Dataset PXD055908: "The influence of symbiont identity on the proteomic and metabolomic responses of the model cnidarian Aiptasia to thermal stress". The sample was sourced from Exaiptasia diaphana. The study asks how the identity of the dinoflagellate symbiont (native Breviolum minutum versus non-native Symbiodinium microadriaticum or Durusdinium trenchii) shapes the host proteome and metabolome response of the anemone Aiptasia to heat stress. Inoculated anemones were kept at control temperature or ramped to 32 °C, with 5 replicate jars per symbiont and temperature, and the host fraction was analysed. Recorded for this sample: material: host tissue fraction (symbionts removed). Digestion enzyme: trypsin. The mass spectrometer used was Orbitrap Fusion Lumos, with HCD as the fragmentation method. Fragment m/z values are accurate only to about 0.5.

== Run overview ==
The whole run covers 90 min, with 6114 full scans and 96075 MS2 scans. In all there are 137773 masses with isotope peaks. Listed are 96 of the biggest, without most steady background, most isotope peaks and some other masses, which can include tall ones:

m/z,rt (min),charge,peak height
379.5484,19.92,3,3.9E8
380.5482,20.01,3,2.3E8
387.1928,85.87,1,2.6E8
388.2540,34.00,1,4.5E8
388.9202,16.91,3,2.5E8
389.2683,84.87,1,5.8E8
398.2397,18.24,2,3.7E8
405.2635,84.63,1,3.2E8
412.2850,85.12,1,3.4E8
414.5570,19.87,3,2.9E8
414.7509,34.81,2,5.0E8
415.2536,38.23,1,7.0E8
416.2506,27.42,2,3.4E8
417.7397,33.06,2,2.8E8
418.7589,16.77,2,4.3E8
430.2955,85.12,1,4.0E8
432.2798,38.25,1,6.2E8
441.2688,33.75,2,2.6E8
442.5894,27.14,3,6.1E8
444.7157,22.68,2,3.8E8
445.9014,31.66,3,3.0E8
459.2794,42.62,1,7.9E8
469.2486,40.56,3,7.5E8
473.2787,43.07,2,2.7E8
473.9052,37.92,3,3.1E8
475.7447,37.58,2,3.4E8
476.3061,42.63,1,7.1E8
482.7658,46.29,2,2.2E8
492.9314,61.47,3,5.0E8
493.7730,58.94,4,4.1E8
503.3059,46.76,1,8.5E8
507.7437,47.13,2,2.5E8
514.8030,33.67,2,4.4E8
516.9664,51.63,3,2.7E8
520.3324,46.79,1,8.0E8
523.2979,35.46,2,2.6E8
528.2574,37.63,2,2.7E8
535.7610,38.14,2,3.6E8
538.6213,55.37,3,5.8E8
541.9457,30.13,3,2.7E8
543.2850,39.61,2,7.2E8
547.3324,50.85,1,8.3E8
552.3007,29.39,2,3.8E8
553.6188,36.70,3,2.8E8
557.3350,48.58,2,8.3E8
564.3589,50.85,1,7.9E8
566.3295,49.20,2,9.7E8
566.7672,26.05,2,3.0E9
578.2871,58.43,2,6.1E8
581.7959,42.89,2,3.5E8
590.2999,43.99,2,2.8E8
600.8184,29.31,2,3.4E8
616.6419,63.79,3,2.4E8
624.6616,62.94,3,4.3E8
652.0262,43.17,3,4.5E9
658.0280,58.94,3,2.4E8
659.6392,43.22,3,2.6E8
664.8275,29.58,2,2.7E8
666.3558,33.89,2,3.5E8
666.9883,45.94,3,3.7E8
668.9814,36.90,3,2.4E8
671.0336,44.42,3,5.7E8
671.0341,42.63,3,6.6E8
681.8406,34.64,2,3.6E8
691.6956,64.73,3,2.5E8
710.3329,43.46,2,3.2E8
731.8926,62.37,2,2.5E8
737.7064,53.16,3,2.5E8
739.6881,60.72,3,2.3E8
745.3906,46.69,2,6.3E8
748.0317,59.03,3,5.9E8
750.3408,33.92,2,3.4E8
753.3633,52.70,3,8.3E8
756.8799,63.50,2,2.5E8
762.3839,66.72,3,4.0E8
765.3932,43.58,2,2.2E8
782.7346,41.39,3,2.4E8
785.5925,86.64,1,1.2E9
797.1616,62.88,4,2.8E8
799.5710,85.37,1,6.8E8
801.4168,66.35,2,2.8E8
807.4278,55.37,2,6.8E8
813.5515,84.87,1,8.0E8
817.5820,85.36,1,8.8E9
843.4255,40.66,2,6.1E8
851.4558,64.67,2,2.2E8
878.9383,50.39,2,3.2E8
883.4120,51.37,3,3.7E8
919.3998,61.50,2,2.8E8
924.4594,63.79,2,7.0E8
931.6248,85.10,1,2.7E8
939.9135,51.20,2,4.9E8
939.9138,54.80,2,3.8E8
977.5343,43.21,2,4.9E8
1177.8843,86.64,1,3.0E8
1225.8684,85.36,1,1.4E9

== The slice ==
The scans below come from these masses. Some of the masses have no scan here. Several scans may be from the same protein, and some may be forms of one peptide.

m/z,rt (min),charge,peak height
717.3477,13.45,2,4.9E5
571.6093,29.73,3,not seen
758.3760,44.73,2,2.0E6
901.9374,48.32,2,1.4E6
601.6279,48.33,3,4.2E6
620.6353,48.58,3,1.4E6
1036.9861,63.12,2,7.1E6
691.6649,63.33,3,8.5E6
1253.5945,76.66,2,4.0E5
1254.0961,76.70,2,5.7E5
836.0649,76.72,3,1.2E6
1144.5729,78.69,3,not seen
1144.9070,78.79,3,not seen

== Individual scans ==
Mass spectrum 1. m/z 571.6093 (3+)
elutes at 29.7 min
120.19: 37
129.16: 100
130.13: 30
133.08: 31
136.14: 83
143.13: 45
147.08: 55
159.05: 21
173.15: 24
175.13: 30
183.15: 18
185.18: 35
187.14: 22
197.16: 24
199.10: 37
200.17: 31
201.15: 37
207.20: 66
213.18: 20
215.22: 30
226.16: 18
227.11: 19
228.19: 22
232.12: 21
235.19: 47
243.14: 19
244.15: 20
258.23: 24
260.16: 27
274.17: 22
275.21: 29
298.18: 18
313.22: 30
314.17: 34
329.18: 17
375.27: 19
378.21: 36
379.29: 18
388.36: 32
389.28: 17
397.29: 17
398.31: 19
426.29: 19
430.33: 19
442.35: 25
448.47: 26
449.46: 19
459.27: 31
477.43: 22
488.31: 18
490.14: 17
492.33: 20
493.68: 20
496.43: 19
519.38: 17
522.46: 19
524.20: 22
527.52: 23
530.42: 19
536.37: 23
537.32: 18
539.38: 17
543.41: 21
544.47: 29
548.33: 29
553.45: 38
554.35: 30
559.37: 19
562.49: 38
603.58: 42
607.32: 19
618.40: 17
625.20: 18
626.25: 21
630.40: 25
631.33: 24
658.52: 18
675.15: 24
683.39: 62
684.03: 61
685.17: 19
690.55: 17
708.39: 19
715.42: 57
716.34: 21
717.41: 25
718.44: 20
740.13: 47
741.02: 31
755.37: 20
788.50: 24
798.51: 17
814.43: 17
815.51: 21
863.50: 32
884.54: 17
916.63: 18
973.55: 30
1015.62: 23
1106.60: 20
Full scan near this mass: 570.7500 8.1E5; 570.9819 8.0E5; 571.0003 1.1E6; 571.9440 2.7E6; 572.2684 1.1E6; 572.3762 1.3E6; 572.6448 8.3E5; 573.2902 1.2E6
ID: AYIC[+57.0215]VDKDAEAVSGSK
Confidence: 0.99
Protein: Short-chain collagen C4-like (A0A913X225)
Fragment ions: 147.08 y1; 378.21 y4; 477.43 y5; 548.33 y6; 863.50 y9; 496.43 y10^2; 1106.60 y11; 603.58 y12^2; 683.39 y13^2; 740.13 y14^2; 235.19 b2; 607.32 b5; 129.16 y1-H2O; 207.20 a2; 136.14 immonium Y

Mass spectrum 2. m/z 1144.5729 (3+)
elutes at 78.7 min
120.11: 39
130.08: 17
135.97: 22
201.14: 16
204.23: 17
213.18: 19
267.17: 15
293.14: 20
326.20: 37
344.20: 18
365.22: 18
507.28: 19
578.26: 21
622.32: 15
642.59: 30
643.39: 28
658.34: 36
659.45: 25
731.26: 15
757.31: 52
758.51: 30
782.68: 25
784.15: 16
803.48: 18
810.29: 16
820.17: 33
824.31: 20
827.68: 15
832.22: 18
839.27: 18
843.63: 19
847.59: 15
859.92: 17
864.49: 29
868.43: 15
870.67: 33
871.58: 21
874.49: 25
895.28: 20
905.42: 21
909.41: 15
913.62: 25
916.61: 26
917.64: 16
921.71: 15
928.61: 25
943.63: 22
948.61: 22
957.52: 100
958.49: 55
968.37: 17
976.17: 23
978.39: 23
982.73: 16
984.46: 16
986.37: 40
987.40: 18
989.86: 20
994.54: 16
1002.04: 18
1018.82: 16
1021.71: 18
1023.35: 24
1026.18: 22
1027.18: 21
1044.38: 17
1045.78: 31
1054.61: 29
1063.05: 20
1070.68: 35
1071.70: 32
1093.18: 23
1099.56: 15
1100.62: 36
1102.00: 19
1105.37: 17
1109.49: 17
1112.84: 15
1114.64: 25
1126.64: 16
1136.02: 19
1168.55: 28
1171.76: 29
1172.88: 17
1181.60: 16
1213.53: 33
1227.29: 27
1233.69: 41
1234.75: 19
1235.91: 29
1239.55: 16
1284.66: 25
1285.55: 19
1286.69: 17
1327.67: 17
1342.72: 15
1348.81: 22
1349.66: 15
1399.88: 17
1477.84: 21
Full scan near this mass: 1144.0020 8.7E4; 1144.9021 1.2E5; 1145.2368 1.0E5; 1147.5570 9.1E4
ID: ETLYELDVQHVKPEC[+57.0215]IEDYISLVGESLPR
Confidence: 0.99
Protein: NIPSNAP domain-containing protein (A0A913XXR2)
Fragment ions: 658.34 y6; 757.31 y7; 870.67 y8; 957.52 y9; 1070.68 y10; 1233.69 y11; 1348.81 y12; 1477.84 y13; 1284.66 y22^2; 344.20 b3; 507.28 b4; 864.49 b7; 1327.67 b11; 921.71 b15^2; 1181.60 b19^2; 213.18 b2-H2O; 326.20 b3-H2O; 731.26 b6-H2O; 135.97 immonium Y; 758.51 y7 iso1; 871.58 y8 iso1; 958.49 y9 iso1; 1234.75 y11 iso1; 1349.66 y12 iso1

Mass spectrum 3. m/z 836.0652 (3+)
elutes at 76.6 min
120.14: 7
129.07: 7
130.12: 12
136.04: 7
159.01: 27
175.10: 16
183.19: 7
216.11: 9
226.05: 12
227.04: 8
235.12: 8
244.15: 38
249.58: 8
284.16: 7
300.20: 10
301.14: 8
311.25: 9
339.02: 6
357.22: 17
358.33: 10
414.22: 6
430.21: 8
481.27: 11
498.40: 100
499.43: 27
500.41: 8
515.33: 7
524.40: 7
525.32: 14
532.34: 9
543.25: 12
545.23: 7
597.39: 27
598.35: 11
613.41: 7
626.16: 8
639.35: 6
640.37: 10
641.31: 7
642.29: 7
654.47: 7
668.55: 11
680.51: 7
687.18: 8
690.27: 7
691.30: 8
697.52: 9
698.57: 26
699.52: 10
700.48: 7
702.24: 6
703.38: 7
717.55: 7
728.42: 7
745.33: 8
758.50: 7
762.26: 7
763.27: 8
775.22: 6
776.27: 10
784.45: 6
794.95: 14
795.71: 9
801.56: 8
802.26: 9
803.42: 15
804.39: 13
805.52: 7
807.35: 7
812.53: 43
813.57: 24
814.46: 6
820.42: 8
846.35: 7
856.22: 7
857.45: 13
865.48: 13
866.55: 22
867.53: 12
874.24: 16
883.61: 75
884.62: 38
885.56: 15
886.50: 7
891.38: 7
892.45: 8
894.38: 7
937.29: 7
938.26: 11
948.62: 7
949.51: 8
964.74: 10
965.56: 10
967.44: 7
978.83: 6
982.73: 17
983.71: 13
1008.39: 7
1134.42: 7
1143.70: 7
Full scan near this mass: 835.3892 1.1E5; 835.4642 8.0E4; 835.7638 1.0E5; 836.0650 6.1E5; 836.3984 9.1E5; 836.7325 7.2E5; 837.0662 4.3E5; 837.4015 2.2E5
ID: ENLWNYAGWDDC[+57.0215]VANTVPLIR
Confidence: 0.99
Protein: NIPSNAP domain-containing protein (A0A913XXR2)
Fragment ions: 175.10 y1; 498.40 y4; 597.39 y5; 698.57 y6; 812.53 y7; 883.61 y8; 244.15 b2; 357.22 b3; 543.25 b4; 820.42 b6; 891.38 b7; 680.51 y6-H2O; 866.55 y8-NH3; 226.05 b2-H2O; 525.32 b4-H2O; 639.35 b5-H2O; 640.37 b5-NH3; 216.11 a2; 515.33 a4; 803.42 b6-NH3 or b13-H2O^2; 982.73 y9 or y17^2; 136.04 immonium Y; 159.01 immonium W; 499.43 y4 iso1; 598.35 y5 iso1; 699.52 y6 iso1; 813.57 y7 iso1; 867.53 y8-NH3 iso1; 884.62 y8 iso1

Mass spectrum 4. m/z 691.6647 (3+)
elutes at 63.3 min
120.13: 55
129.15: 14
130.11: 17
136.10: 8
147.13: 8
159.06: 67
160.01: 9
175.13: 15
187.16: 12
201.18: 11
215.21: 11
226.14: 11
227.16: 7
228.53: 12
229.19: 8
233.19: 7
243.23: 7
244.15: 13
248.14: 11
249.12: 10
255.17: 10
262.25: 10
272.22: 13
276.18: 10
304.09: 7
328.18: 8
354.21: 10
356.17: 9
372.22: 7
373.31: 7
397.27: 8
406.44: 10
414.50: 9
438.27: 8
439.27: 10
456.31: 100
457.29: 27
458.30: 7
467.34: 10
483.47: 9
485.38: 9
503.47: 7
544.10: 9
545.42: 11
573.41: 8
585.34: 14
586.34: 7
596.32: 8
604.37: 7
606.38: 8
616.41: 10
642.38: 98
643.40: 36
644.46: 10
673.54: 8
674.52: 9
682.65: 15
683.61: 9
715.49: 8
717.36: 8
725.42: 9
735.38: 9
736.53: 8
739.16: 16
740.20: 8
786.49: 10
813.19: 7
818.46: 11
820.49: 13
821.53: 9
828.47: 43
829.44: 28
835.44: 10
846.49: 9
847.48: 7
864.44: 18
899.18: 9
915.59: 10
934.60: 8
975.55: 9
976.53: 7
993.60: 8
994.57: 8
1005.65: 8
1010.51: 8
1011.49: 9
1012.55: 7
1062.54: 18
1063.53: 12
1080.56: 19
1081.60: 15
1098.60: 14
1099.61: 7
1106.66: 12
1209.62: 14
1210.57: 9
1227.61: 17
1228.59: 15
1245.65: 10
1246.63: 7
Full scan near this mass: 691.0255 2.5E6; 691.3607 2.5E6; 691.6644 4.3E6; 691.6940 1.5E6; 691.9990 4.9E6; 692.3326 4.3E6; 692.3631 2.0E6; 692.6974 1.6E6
ID: ENQLLHEFSFWGEPSPR
Confidence: 0.99
Protein: NIPSNAP domain-containing protein (A0A913XXR2)
Fragment ions: 175.13 y1; 272.22 y2; 456.31 y4; 585.34 y5; 642.38 y6; 828.47 y7; 975.55 y8; 1062.54 y9; 1209.62 y10; 915.59 y15^2; 244.15 b2; 372.22 b3; 485.38 b4; 243.23 b4^2; 735.38 b6; 864.44 b7; 1011.49 b8; 1098.60 b9; 1245.65 b10; 255.17 y2-NH3; 438.27 y4-H2O; 439.27 y4-NH3; 226.14 b2-H2O; 354.21 b3-H2O; 846.49 b7-H2O; 1080.56 b9-H2O; 1227.61 b10-H2O; 120.13 immonium F; 159.06 immonium W; 457.29 y4 iso1; 643.40 y6 iso1; 829.44 y7 iso1; 976.53 y8 iso1; 1063.53 y9 iso1; 1081.60 b9-H2O iso1; 1099.61 b9 iso1; 1210.57 y10 iso1; 1228.59 b10-H2O iso1; 1246.63 b10 iso1

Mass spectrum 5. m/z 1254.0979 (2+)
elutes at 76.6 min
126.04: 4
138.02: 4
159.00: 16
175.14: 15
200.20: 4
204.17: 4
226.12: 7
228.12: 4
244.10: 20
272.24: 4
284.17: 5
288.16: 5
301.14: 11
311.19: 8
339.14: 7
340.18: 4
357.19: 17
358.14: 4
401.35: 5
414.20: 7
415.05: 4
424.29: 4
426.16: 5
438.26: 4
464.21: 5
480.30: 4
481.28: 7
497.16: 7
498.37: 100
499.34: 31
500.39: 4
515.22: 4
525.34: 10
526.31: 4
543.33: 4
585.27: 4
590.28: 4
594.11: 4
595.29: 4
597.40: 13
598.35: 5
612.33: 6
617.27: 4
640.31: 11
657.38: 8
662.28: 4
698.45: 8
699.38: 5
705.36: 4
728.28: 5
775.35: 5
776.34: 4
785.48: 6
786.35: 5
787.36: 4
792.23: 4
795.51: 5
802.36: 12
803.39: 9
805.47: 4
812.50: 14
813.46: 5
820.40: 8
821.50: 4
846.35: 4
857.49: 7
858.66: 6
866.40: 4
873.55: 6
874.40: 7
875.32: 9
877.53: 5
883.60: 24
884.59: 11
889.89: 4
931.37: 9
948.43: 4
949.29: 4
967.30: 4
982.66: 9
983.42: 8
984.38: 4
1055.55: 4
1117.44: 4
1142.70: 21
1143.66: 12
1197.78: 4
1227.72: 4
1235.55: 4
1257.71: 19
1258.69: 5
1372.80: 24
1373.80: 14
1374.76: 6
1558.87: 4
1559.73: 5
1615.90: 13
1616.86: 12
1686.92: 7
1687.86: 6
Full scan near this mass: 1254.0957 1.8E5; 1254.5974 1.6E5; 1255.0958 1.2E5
ID: ENLWNYAGWDDC[+57.0215]VANTVPLIR isolated at M+1
Confidence: 0.99
Protein: NIPSNAP domain-containing protein (A0A913XXR2)
Fragment ions: 175.14 y1; 288.16 y2; 401.35 y3; 498.37 y4; 597.40 y5; 698.45 y6; 812.50 y7; 883.60 y8; 982.66 y9; 1142.70 y10; 1257.71 y11; 1372.80 y12; 1558.87 y13; 1615.90 y14; 1686.92 y15; 244.10 b2; 357.19 b3; 543.33 b4; 657.38 b5; 820.40 b6; 948.43 b8; 480.30 y4-H2O; 481.28 y4-NH3; 795.51 y7-NH3; 226.12 b2-H2O; 339.14 b3-H2O; 525.34 b4-H2O; 640.31 b5-NH3; 802.36 b6-H2O; 873.55 b7-H2O; 874.40 b7-NH3; 931.37 b8-NH3; 1117.44 b9-NH3; 515.22 a4; 159.00 immonium W; 358.14 b3 iso1; 499.34 y4 iso1; 598.35 y5 iso1; 699.38 y6 iso1; 813.46 y7 iso1; 821.50 b6 iso1; 884.59 y8 iso1; 1143.66 y10 iso1; 1258.69 y11 iso1; 1373.80 y12 iso1; 1559.73 y13 iso1; 1616.86 y14 iso1; 1687.86 y15 iso1

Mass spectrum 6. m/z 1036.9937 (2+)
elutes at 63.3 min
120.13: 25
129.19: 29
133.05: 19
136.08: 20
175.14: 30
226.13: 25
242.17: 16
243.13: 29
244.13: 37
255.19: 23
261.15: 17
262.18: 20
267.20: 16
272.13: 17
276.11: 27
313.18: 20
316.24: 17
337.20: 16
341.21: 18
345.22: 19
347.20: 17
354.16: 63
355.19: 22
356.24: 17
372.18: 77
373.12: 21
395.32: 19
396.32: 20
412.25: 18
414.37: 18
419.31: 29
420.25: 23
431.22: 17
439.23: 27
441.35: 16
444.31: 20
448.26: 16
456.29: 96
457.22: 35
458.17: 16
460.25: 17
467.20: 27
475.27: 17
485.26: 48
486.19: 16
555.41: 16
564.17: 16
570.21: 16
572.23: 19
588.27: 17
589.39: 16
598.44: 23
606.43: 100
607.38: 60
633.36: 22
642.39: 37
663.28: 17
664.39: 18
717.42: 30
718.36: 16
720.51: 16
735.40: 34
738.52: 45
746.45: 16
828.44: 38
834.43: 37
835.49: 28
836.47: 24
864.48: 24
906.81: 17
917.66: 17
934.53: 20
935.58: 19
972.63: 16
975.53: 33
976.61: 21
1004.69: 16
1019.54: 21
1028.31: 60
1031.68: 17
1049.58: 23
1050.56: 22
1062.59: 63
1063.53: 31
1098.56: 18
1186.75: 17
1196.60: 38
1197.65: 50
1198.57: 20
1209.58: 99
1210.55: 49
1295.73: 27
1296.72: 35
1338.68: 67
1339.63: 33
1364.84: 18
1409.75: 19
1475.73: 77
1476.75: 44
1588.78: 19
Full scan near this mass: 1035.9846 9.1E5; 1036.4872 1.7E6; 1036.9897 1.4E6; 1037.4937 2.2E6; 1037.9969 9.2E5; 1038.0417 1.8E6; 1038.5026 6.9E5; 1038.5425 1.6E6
The same neutral mass as scan 4, at another charge and at about the same time. The peaks in common include scan 4's y1, y2, y4, y6, y7, y8, y9 and y10.
ID: ENQLLHEFSFWGEPSPR
Confidence: 0.99
Protein: NIPSNAP domain-containing protein (A0A913XXR2)
Fragment ions: 175.14 y1; 272.13 y2; 456.29 y4; 642.39 y6; 828.44 y7; 975.53 y8; 1062.59 y9; 1209.58 y10; 1338.68 y11; 1475.73 y12; 738.52 y12^2; 1588.78 y13; 972.63 y16^2; 244.13 b2; 372.18 b3; 485.26 b4; 598.44 b5; 735.40 b6; 864.48 b7; 1098.56 b9; 255.19 y2-NH3; 341.21 y3-H2O; 439.23 y4-NH3; 226.13 b2-H2O; 354.16 b3-H2O; 467.20 b4-H2O; 717.42 b6-H2O; 1028.31 precursor-H2O^2; 120.13 immonium F; 373.12 b3 iso1; 457.22 y4 iso1; 486.19 b4 iso1; 976.61 y8 iso1; 1063.53 y9 iso1; 1210.55 y10 iso1; 1339.63 y11 iso1; 1476.75 y12 iso1

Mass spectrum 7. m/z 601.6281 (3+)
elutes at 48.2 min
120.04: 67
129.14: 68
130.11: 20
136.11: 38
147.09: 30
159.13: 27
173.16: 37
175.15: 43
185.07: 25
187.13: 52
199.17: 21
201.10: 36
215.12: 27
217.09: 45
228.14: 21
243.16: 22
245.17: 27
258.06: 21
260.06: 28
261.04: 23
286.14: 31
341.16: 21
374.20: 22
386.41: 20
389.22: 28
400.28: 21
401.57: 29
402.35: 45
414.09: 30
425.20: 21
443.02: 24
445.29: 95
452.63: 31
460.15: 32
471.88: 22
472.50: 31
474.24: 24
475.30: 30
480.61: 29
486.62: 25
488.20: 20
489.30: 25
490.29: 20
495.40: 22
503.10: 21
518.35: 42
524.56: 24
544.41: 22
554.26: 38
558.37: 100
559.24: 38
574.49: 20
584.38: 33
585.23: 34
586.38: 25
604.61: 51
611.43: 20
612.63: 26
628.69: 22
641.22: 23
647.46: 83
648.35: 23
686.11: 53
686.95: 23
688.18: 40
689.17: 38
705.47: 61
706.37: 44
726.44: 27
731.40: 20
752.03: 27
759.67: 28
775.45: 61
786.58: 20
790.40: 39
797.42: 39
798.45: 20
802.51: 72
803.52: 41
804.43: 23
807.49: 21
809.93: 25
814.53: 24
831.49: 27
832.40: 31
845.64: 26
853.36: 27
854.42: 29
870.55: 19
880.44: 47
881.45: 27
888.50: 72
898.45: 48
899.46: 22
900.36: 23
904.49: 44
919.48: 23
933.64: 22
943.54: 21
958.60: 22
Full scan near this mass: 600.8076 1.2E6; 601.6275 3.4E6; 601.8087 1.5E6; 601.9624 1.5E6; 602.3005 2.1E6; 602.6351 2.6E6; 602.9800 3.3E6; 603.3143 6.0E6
ID: GEVFYTFKDNLDAAGR
Confidence: 0.99
Protein: Metalloendopeptidase (A0A913YJR6)
Fragment ions: 175.15 y1; 374.20 y4; 489.30 y5; 831.49 y8; 554.26 y10^2; 604.61 y11^2; 686.11 y12^2; 759.67 y13^2; 187.13 b2; 286.14 b3; 544.41 b9^2; 786.58 b14^2; 215.12 y2-NH3; 159.13 a2; 258.06 a3; 120.04 immonium F; 136.11 immonium Y

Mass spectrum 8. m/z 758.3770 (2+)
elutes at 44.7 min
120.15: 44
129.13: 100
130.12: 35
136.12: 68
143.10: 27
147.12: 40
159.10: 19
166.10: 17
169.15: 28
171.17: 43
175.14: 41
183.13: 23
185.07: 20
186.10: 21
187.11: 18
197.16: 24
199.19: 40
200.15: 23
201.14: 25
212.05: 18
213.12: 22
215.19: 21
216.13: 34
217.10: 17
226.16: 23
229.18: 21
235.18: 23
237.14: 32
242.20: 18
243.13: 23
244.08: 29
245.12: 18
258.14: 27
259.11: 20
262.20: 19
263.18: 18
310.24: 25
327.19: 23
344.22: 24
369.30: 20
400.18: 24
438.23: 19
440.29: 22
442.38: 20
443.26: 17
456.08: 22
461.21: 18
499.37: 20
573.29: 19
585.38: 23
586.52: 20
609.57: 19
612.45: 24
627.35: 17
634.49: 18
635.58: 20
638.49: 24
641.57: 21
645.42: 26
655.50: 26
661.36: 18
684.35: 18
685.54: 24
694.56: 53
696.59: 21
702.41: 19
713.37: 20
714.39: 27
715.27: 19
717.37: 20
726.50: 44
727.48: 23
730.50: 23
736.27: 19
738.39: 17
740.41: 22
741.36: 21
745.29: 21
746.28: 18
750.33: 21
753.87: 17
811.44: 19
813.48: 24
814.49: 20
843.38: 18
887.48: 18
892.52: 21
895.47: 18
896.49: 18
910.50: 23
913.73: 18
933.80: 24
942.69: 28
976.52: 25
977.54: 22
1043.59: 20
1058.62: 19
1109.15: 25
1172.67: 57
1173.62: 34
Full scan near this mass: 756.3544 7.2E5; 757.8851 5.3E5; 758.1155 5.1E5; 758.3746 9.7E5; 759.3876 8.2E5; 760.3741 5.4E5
ID: TNQPVYVEFQYK
Confidence: 0.99
Protein: Metalloendopeptidase (A0A913YJR6)
Fragment ions: 147.12 y1; 310.24 y2; 438.23 y3; 585.38 y4; 714.39 y5; 813.48 y6; 976.52 y7; 1172.67 y9; 216.13 b2; 344.22 b3; 129.13 y1-H2O; 199.19 b2-NH3; 327.19 b3-NH3; 120.15 immonium F; 136.12 immonium Y; 1173.62 y9 iso1

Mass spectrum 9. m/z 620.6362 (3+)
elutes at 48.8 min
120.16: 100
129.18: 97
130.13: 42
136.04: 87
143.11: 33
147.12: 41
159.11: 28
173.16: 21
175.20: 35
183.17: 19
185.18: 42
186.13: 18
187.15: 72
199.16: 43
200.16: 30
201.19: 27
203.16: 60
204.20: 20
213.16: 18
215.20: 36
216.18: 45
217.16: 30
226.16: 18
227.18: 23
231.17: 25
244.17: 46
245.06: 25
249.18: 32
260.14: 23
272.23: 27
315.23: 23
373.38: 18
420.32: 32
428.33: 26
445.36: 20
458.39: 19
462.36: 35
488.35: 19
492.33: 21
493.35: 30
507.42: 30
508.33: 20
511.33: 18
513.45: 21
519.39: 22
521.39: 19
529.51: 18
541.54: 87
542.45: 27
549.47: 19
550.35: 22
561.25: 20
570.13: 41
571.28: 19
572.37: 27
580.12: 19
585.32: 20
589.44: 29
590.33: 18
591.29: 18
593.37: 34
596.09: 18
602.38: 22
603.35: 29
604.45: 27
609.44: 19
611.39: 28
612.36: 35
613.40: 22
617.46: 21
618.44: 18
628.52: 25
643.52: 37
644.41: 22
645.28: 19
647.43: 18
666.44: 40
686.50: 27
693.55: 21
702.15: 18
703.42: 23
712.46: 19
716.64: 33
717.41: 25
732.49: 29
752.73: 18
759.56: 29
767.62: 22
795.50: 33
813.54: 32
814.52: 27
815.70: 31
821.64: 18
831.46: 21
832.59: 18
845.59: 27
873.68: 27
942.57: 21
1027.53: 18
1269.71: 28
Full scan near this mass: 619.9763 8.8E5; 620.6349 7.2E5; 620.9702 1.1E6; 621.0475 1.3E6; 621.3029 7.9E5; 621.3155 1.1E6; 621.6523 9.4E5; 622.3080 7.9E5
Relative to scan 7, this peptide measures about 57.02 Da heavier. Shared peaks include that scan's y1, y8 and y13^2. Moved by the same mass: that scan's b2 to 244.17.
ID: [+57.0215]-GEVFYTFKDNLDAAGR
Confidence: 0.70
Other contenders: GE[+57.0215]VFYTFKDNLDAAGR [0.10]
Same sequence; the site is what is uncertain.
Protein: Metalloendopeptidase (A0A913YJR6), if the peptide is right
Fragment ions for the leading candidate: 175.20 y1; 602.38 y6; 716.64 y7; 831.46 y8; 759.56 y13^2; 873.68 y15^2; 244.17 b2; 585.32 y6-NH3; 226.16 b2-H2O; 216.18 a2; 315.23 a3; 120.16 immonium F; 136.04 immonium Y

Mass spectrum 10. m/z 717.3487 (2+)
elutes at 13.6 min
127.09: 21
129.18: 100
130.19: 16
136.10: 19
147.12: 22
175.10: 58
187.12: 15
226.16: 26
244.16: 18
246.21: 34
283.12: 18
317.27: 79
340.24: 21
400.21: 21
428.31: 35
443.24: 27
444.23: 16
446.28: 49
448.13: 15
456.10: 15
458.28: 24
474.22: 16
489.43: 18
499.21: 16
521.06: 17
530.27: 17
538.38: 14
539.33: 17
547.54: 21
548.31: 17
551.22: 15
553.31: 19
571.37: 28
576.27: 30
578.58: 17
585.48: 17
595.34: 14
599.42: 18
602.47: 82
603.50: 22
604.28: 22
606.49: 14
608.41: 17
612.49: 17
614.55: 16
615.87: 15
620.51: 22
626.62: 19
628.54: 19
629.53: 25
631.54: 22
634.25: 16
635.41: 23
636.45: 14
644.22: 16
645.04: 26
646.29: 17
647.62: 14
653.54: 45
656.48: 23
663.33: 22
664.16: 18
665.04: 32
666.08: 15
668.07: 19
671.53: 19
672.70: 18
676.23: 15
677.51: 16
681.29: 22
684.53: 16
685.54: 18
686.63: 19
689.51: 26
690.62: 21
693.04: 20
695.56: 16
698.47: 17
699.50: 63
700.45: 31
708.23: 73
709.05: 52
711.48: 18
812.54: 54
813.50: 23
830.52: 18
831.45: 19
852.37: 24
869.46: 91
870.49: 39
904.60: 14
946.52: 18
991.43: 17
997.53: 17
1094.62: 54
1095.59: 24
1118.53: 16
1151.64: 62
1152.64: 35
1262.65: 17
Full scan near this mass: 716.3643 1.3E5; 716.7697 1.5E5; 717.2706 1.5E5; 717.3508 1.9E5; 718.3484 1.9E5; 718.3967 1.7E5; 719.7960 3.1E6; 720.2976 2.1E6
ID: GPQGPQGPSGQNGPR
Confidence: 0.99
Protein: Short-chain collagen C4-like (A0A913X225)
Fragment ions: 175.10 y1; 443.24 y4; 571.37 y5; 812.54 y8; 869.46 y9; 997.53 y10; 1094.62 y11; 1151.64 y12; 283.12 b3; 340.24 b4; 991.43 b11; 553.31 y5-H2O; 1262.65 y13-NH3; 127.09 a2; 708.23 precursor-H2O^2; 813.50 y8 iso1; 870.49 y9 iso1; 1095.59 y11 iso1; 1152.64 y12 iso1

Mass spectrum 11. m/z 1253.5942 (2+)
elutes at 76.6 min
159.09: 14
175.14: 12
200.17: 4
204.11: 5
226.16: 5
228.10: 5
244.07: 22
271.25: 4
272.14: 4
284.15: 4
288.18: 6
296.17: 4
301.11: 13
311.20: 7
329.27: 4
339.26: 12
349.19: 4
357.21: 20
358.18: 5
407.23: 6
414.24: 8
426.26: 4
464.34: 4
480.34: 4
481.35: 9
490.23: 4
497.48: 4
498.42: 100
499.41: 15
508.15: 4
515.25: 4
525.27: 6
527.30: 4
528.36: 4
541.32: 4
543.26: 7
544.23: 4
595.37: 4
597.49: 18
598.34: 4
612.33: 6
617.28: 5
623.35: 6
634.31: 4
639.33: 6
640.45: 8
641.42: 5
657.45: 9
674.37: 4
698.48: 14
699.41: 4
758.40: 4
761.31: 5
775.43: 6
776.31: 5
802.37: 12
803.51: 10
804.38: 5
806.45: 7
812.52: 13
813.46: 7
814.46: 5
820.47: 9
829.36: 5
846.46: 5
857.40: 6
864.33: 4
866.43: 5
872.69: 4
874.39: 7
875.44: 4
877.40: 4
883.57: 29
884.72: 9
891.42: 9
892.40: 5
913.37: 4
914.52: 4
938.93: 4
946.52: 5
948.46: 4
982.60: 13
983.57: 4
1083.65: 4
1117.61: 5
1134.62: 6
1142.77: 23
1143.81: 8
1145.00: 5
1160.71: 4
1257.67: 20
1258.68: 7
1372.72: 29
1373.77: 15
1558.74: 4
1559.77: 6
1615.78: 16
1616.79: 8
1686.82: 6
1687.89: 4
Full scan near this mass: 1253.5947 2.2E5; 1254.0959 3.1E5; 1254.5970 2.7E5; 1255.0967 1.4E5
Same neutral mass as scan 3, at another charge and at about the same time. The peaks in common include that scan's b6, b7, y1, y4, y5, y6, y7 and y8.
ID: ENLWNYAGWDDC[+57.0215]VANTVPLIR
Confidence: 0.99
Protein: NIPSNAP domain-containing protein (A0A913XXR2)
Fragment ions: 175.14 y1; 288.18 y2; 498.42 y4; 597.49 y5; 698.48 y6; 812.52 y7; 883.57 y8; 982.60 y9; 1142.77 y10; 1257.67 y11; 1372.72 y12; 1558.74 y13; 1615.78 y14; 1686.82 y15; 244.07 b2; 357.21 b3; 543.26 b4; 657.45 b5; 820.47 b6; 891.42 b7; 948.46 b8; 1134.62 b9; 271.25 y2-NH3; 480.34 y4-H2O; 481.35 y4-NH3; 226.16 b2-H2O; 339.26 b3-H2O; 525.27 b4-H2O; 639.33 b5-H2O; 640.45 b5-NH3; 802.37 b6-H2O; 874.39 b7-NH3; 1117.61 b9-NH3; 329.27 a3; 515.25 a4; 159.09 immonium W; 358.18 b3 iso1; 499.41 y4 iso1; 598.34 y5 iso1; 699.41 y6 iso1; 813.46 y7 iso1; 875.44 b7-NH3 iso1; 884.72 y8 iso1; 892.40 b7 iso1; 983.57 y9 iso1; 1143.81 y10 iso1; 1258.68 y11 iso1; 1373.77 y12 iso1; 1616.79 y14 iso1; 1687.89 y15 iso1

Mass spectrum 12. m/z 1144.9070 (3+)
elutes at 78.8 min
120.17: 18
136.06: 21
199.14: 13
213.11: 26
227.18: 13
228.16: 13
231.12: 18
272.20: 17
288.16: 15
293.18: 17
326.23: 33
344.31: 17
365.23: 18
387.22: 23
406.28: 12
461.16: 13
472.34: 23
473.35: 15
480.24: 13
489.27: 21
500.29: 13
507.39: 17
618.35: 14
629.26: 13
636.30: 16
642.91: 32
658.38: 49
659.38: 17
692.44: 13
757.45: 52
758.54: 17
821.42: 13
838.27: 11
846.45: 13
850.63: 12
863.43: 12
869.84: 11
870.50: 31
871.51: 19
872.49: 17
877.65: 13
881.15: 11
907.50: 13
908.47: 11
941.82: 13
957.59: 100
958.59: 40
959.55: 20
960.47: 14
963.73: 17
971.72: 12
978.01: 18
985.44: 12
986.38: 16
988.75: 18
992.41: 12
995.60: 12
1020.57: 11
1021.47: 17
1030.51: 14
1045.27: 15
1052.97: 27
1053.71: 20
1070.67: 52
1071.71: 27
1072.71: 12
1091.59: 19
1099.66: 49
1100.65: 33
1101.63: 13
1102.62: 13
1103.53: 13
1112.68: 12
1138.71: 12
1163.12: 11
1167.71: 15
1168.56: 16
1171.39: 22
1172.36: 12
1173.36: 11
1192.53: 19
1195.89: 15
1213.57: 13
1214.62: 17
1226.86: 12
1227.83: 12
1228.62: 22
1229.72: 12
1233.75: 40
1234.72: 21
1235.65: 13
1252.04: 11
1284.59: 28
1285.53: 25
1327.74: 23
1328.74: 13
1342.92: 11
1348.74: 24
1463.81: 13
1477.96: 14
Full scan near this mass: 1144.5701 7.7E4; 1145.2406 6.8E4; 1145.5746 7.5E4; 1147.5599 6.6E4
ID: ETLYELDVQHVKPEC[+57.0215]IEDYISLVGESLPR isolated at M+1
Confidence: 0.99
Protein: NIPSNAP domain-containing protein (A0A913XXR2)
Fragment ions: 272.20 y2; 472.34 y4; 658.38 y6; 757.45 y7; 870.50 y8; 957.59 y9; 1070.67 y10; 1233.75 y11; 1348.74 y12; 1171.39 y20^2; 231.12 b2; 344.31 b3; 636.30 b5; 1091.59 b9; 1228.62 b10; 1327.74 b11; 978.01 b16^2; 213.11 b2-H2O; 326.23 b3-H2O; 489.27 b4-H2O; 618.35 b5-H2O; 846.45 b7-H2O; 1138.71 precursor-H2O^3; 136.06 immonium Y; 659.38 y6 iso1; 758.54 y7 iso1; 871.51 y8 iso1; 958.59 y9 iso1; 1071.71 y10 iso1; 1229.72 b10 iso1; 1234.72 y11 iso1; 1328.74 b11 iso1

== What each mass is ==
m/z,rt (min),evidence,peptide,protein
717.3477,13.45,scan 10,GPQGPQGPSGQNGPR,Short-chain collagen C4-like (A0A913X225)
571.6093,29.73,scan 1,AYIC[+57.0215]VDKDAEAVSGSK,Short-chain collagen C4-like (A0A913X225)
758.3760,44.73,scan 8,TNQPVYVEFQYK,Metalloendopeptidase (A0A913YJR6)
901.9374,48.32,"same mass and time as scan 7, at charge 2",GEVFYTFKDNLDAAGR,Metalloendopeptidase (A0A913YJR6)
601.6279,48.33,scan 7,GEVFYTFKDNLDAAGR,Metalloendopeptidase (A0A913YJR6)
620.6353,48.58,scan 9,[+57.0215]-GEVFYTFKDNLDAAGR (uncertain),"Metalloendopeptidase (A0A913YJR6), if the peptide is right"
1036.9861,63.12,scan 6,ENQLLHEFSFWGEPSPR,NIPSNAP domain-containing protein (A0A913XXR2)
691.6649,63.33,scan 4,ENQLLHEFSFWGEPSPR,NIPSNAP domain-containing protein (A0A913XXR2)
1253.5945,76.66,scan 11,ENLWNYAGWDDC[+57.0215]VANTVPLIR,NIPSNAP domain-containing protein (A0A913XXR2)
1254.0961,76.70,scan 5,ENLWNYAGWDDC[+57.0215]VANTVPLIR isolated at M+1,NIPSNAP domain-containing protein (A0A913XXR2)
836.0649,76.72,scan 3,ENLWNYAGWDDC[+57.0215]VANTVPLIR,NIPSNAP domain-containing protein (A0A913XXR2)
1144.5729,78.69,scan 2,ETLYELDVQHVKPEC[+57.0215]IEDYISLVGESLPR,NIPSNAP domain-containing protein (A0A913XXR2)
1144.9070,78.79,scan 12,ETLYELDVQHVKPEC[+57.0215]IEDYISLVGESLPR isolated at M+1,NIPSNAP domain-containing protein (A0A913XXR2)

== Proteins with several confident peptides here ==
- Scans 1 and 10: 2 peptides of Short-chain collagen C4-like (A0A913X225). These scans cover residues 91-105 and 242-257 of its 293 residues.
- Scans 2, 3, 4, 5, 6, 11 and 12: 3 peptides of NIPSNAP domain-containing protein (A0A913XXR2). These scans cover residues 66-94, 160-176 and 245-265 of its 281 residues.
- Scans 7 and 8: 2 peptides of Metalloendopeptidase (A0A913YJR6). These scans cover residues 63-78 and 100-111 of its 285 residues. Scan 9 may belong here too.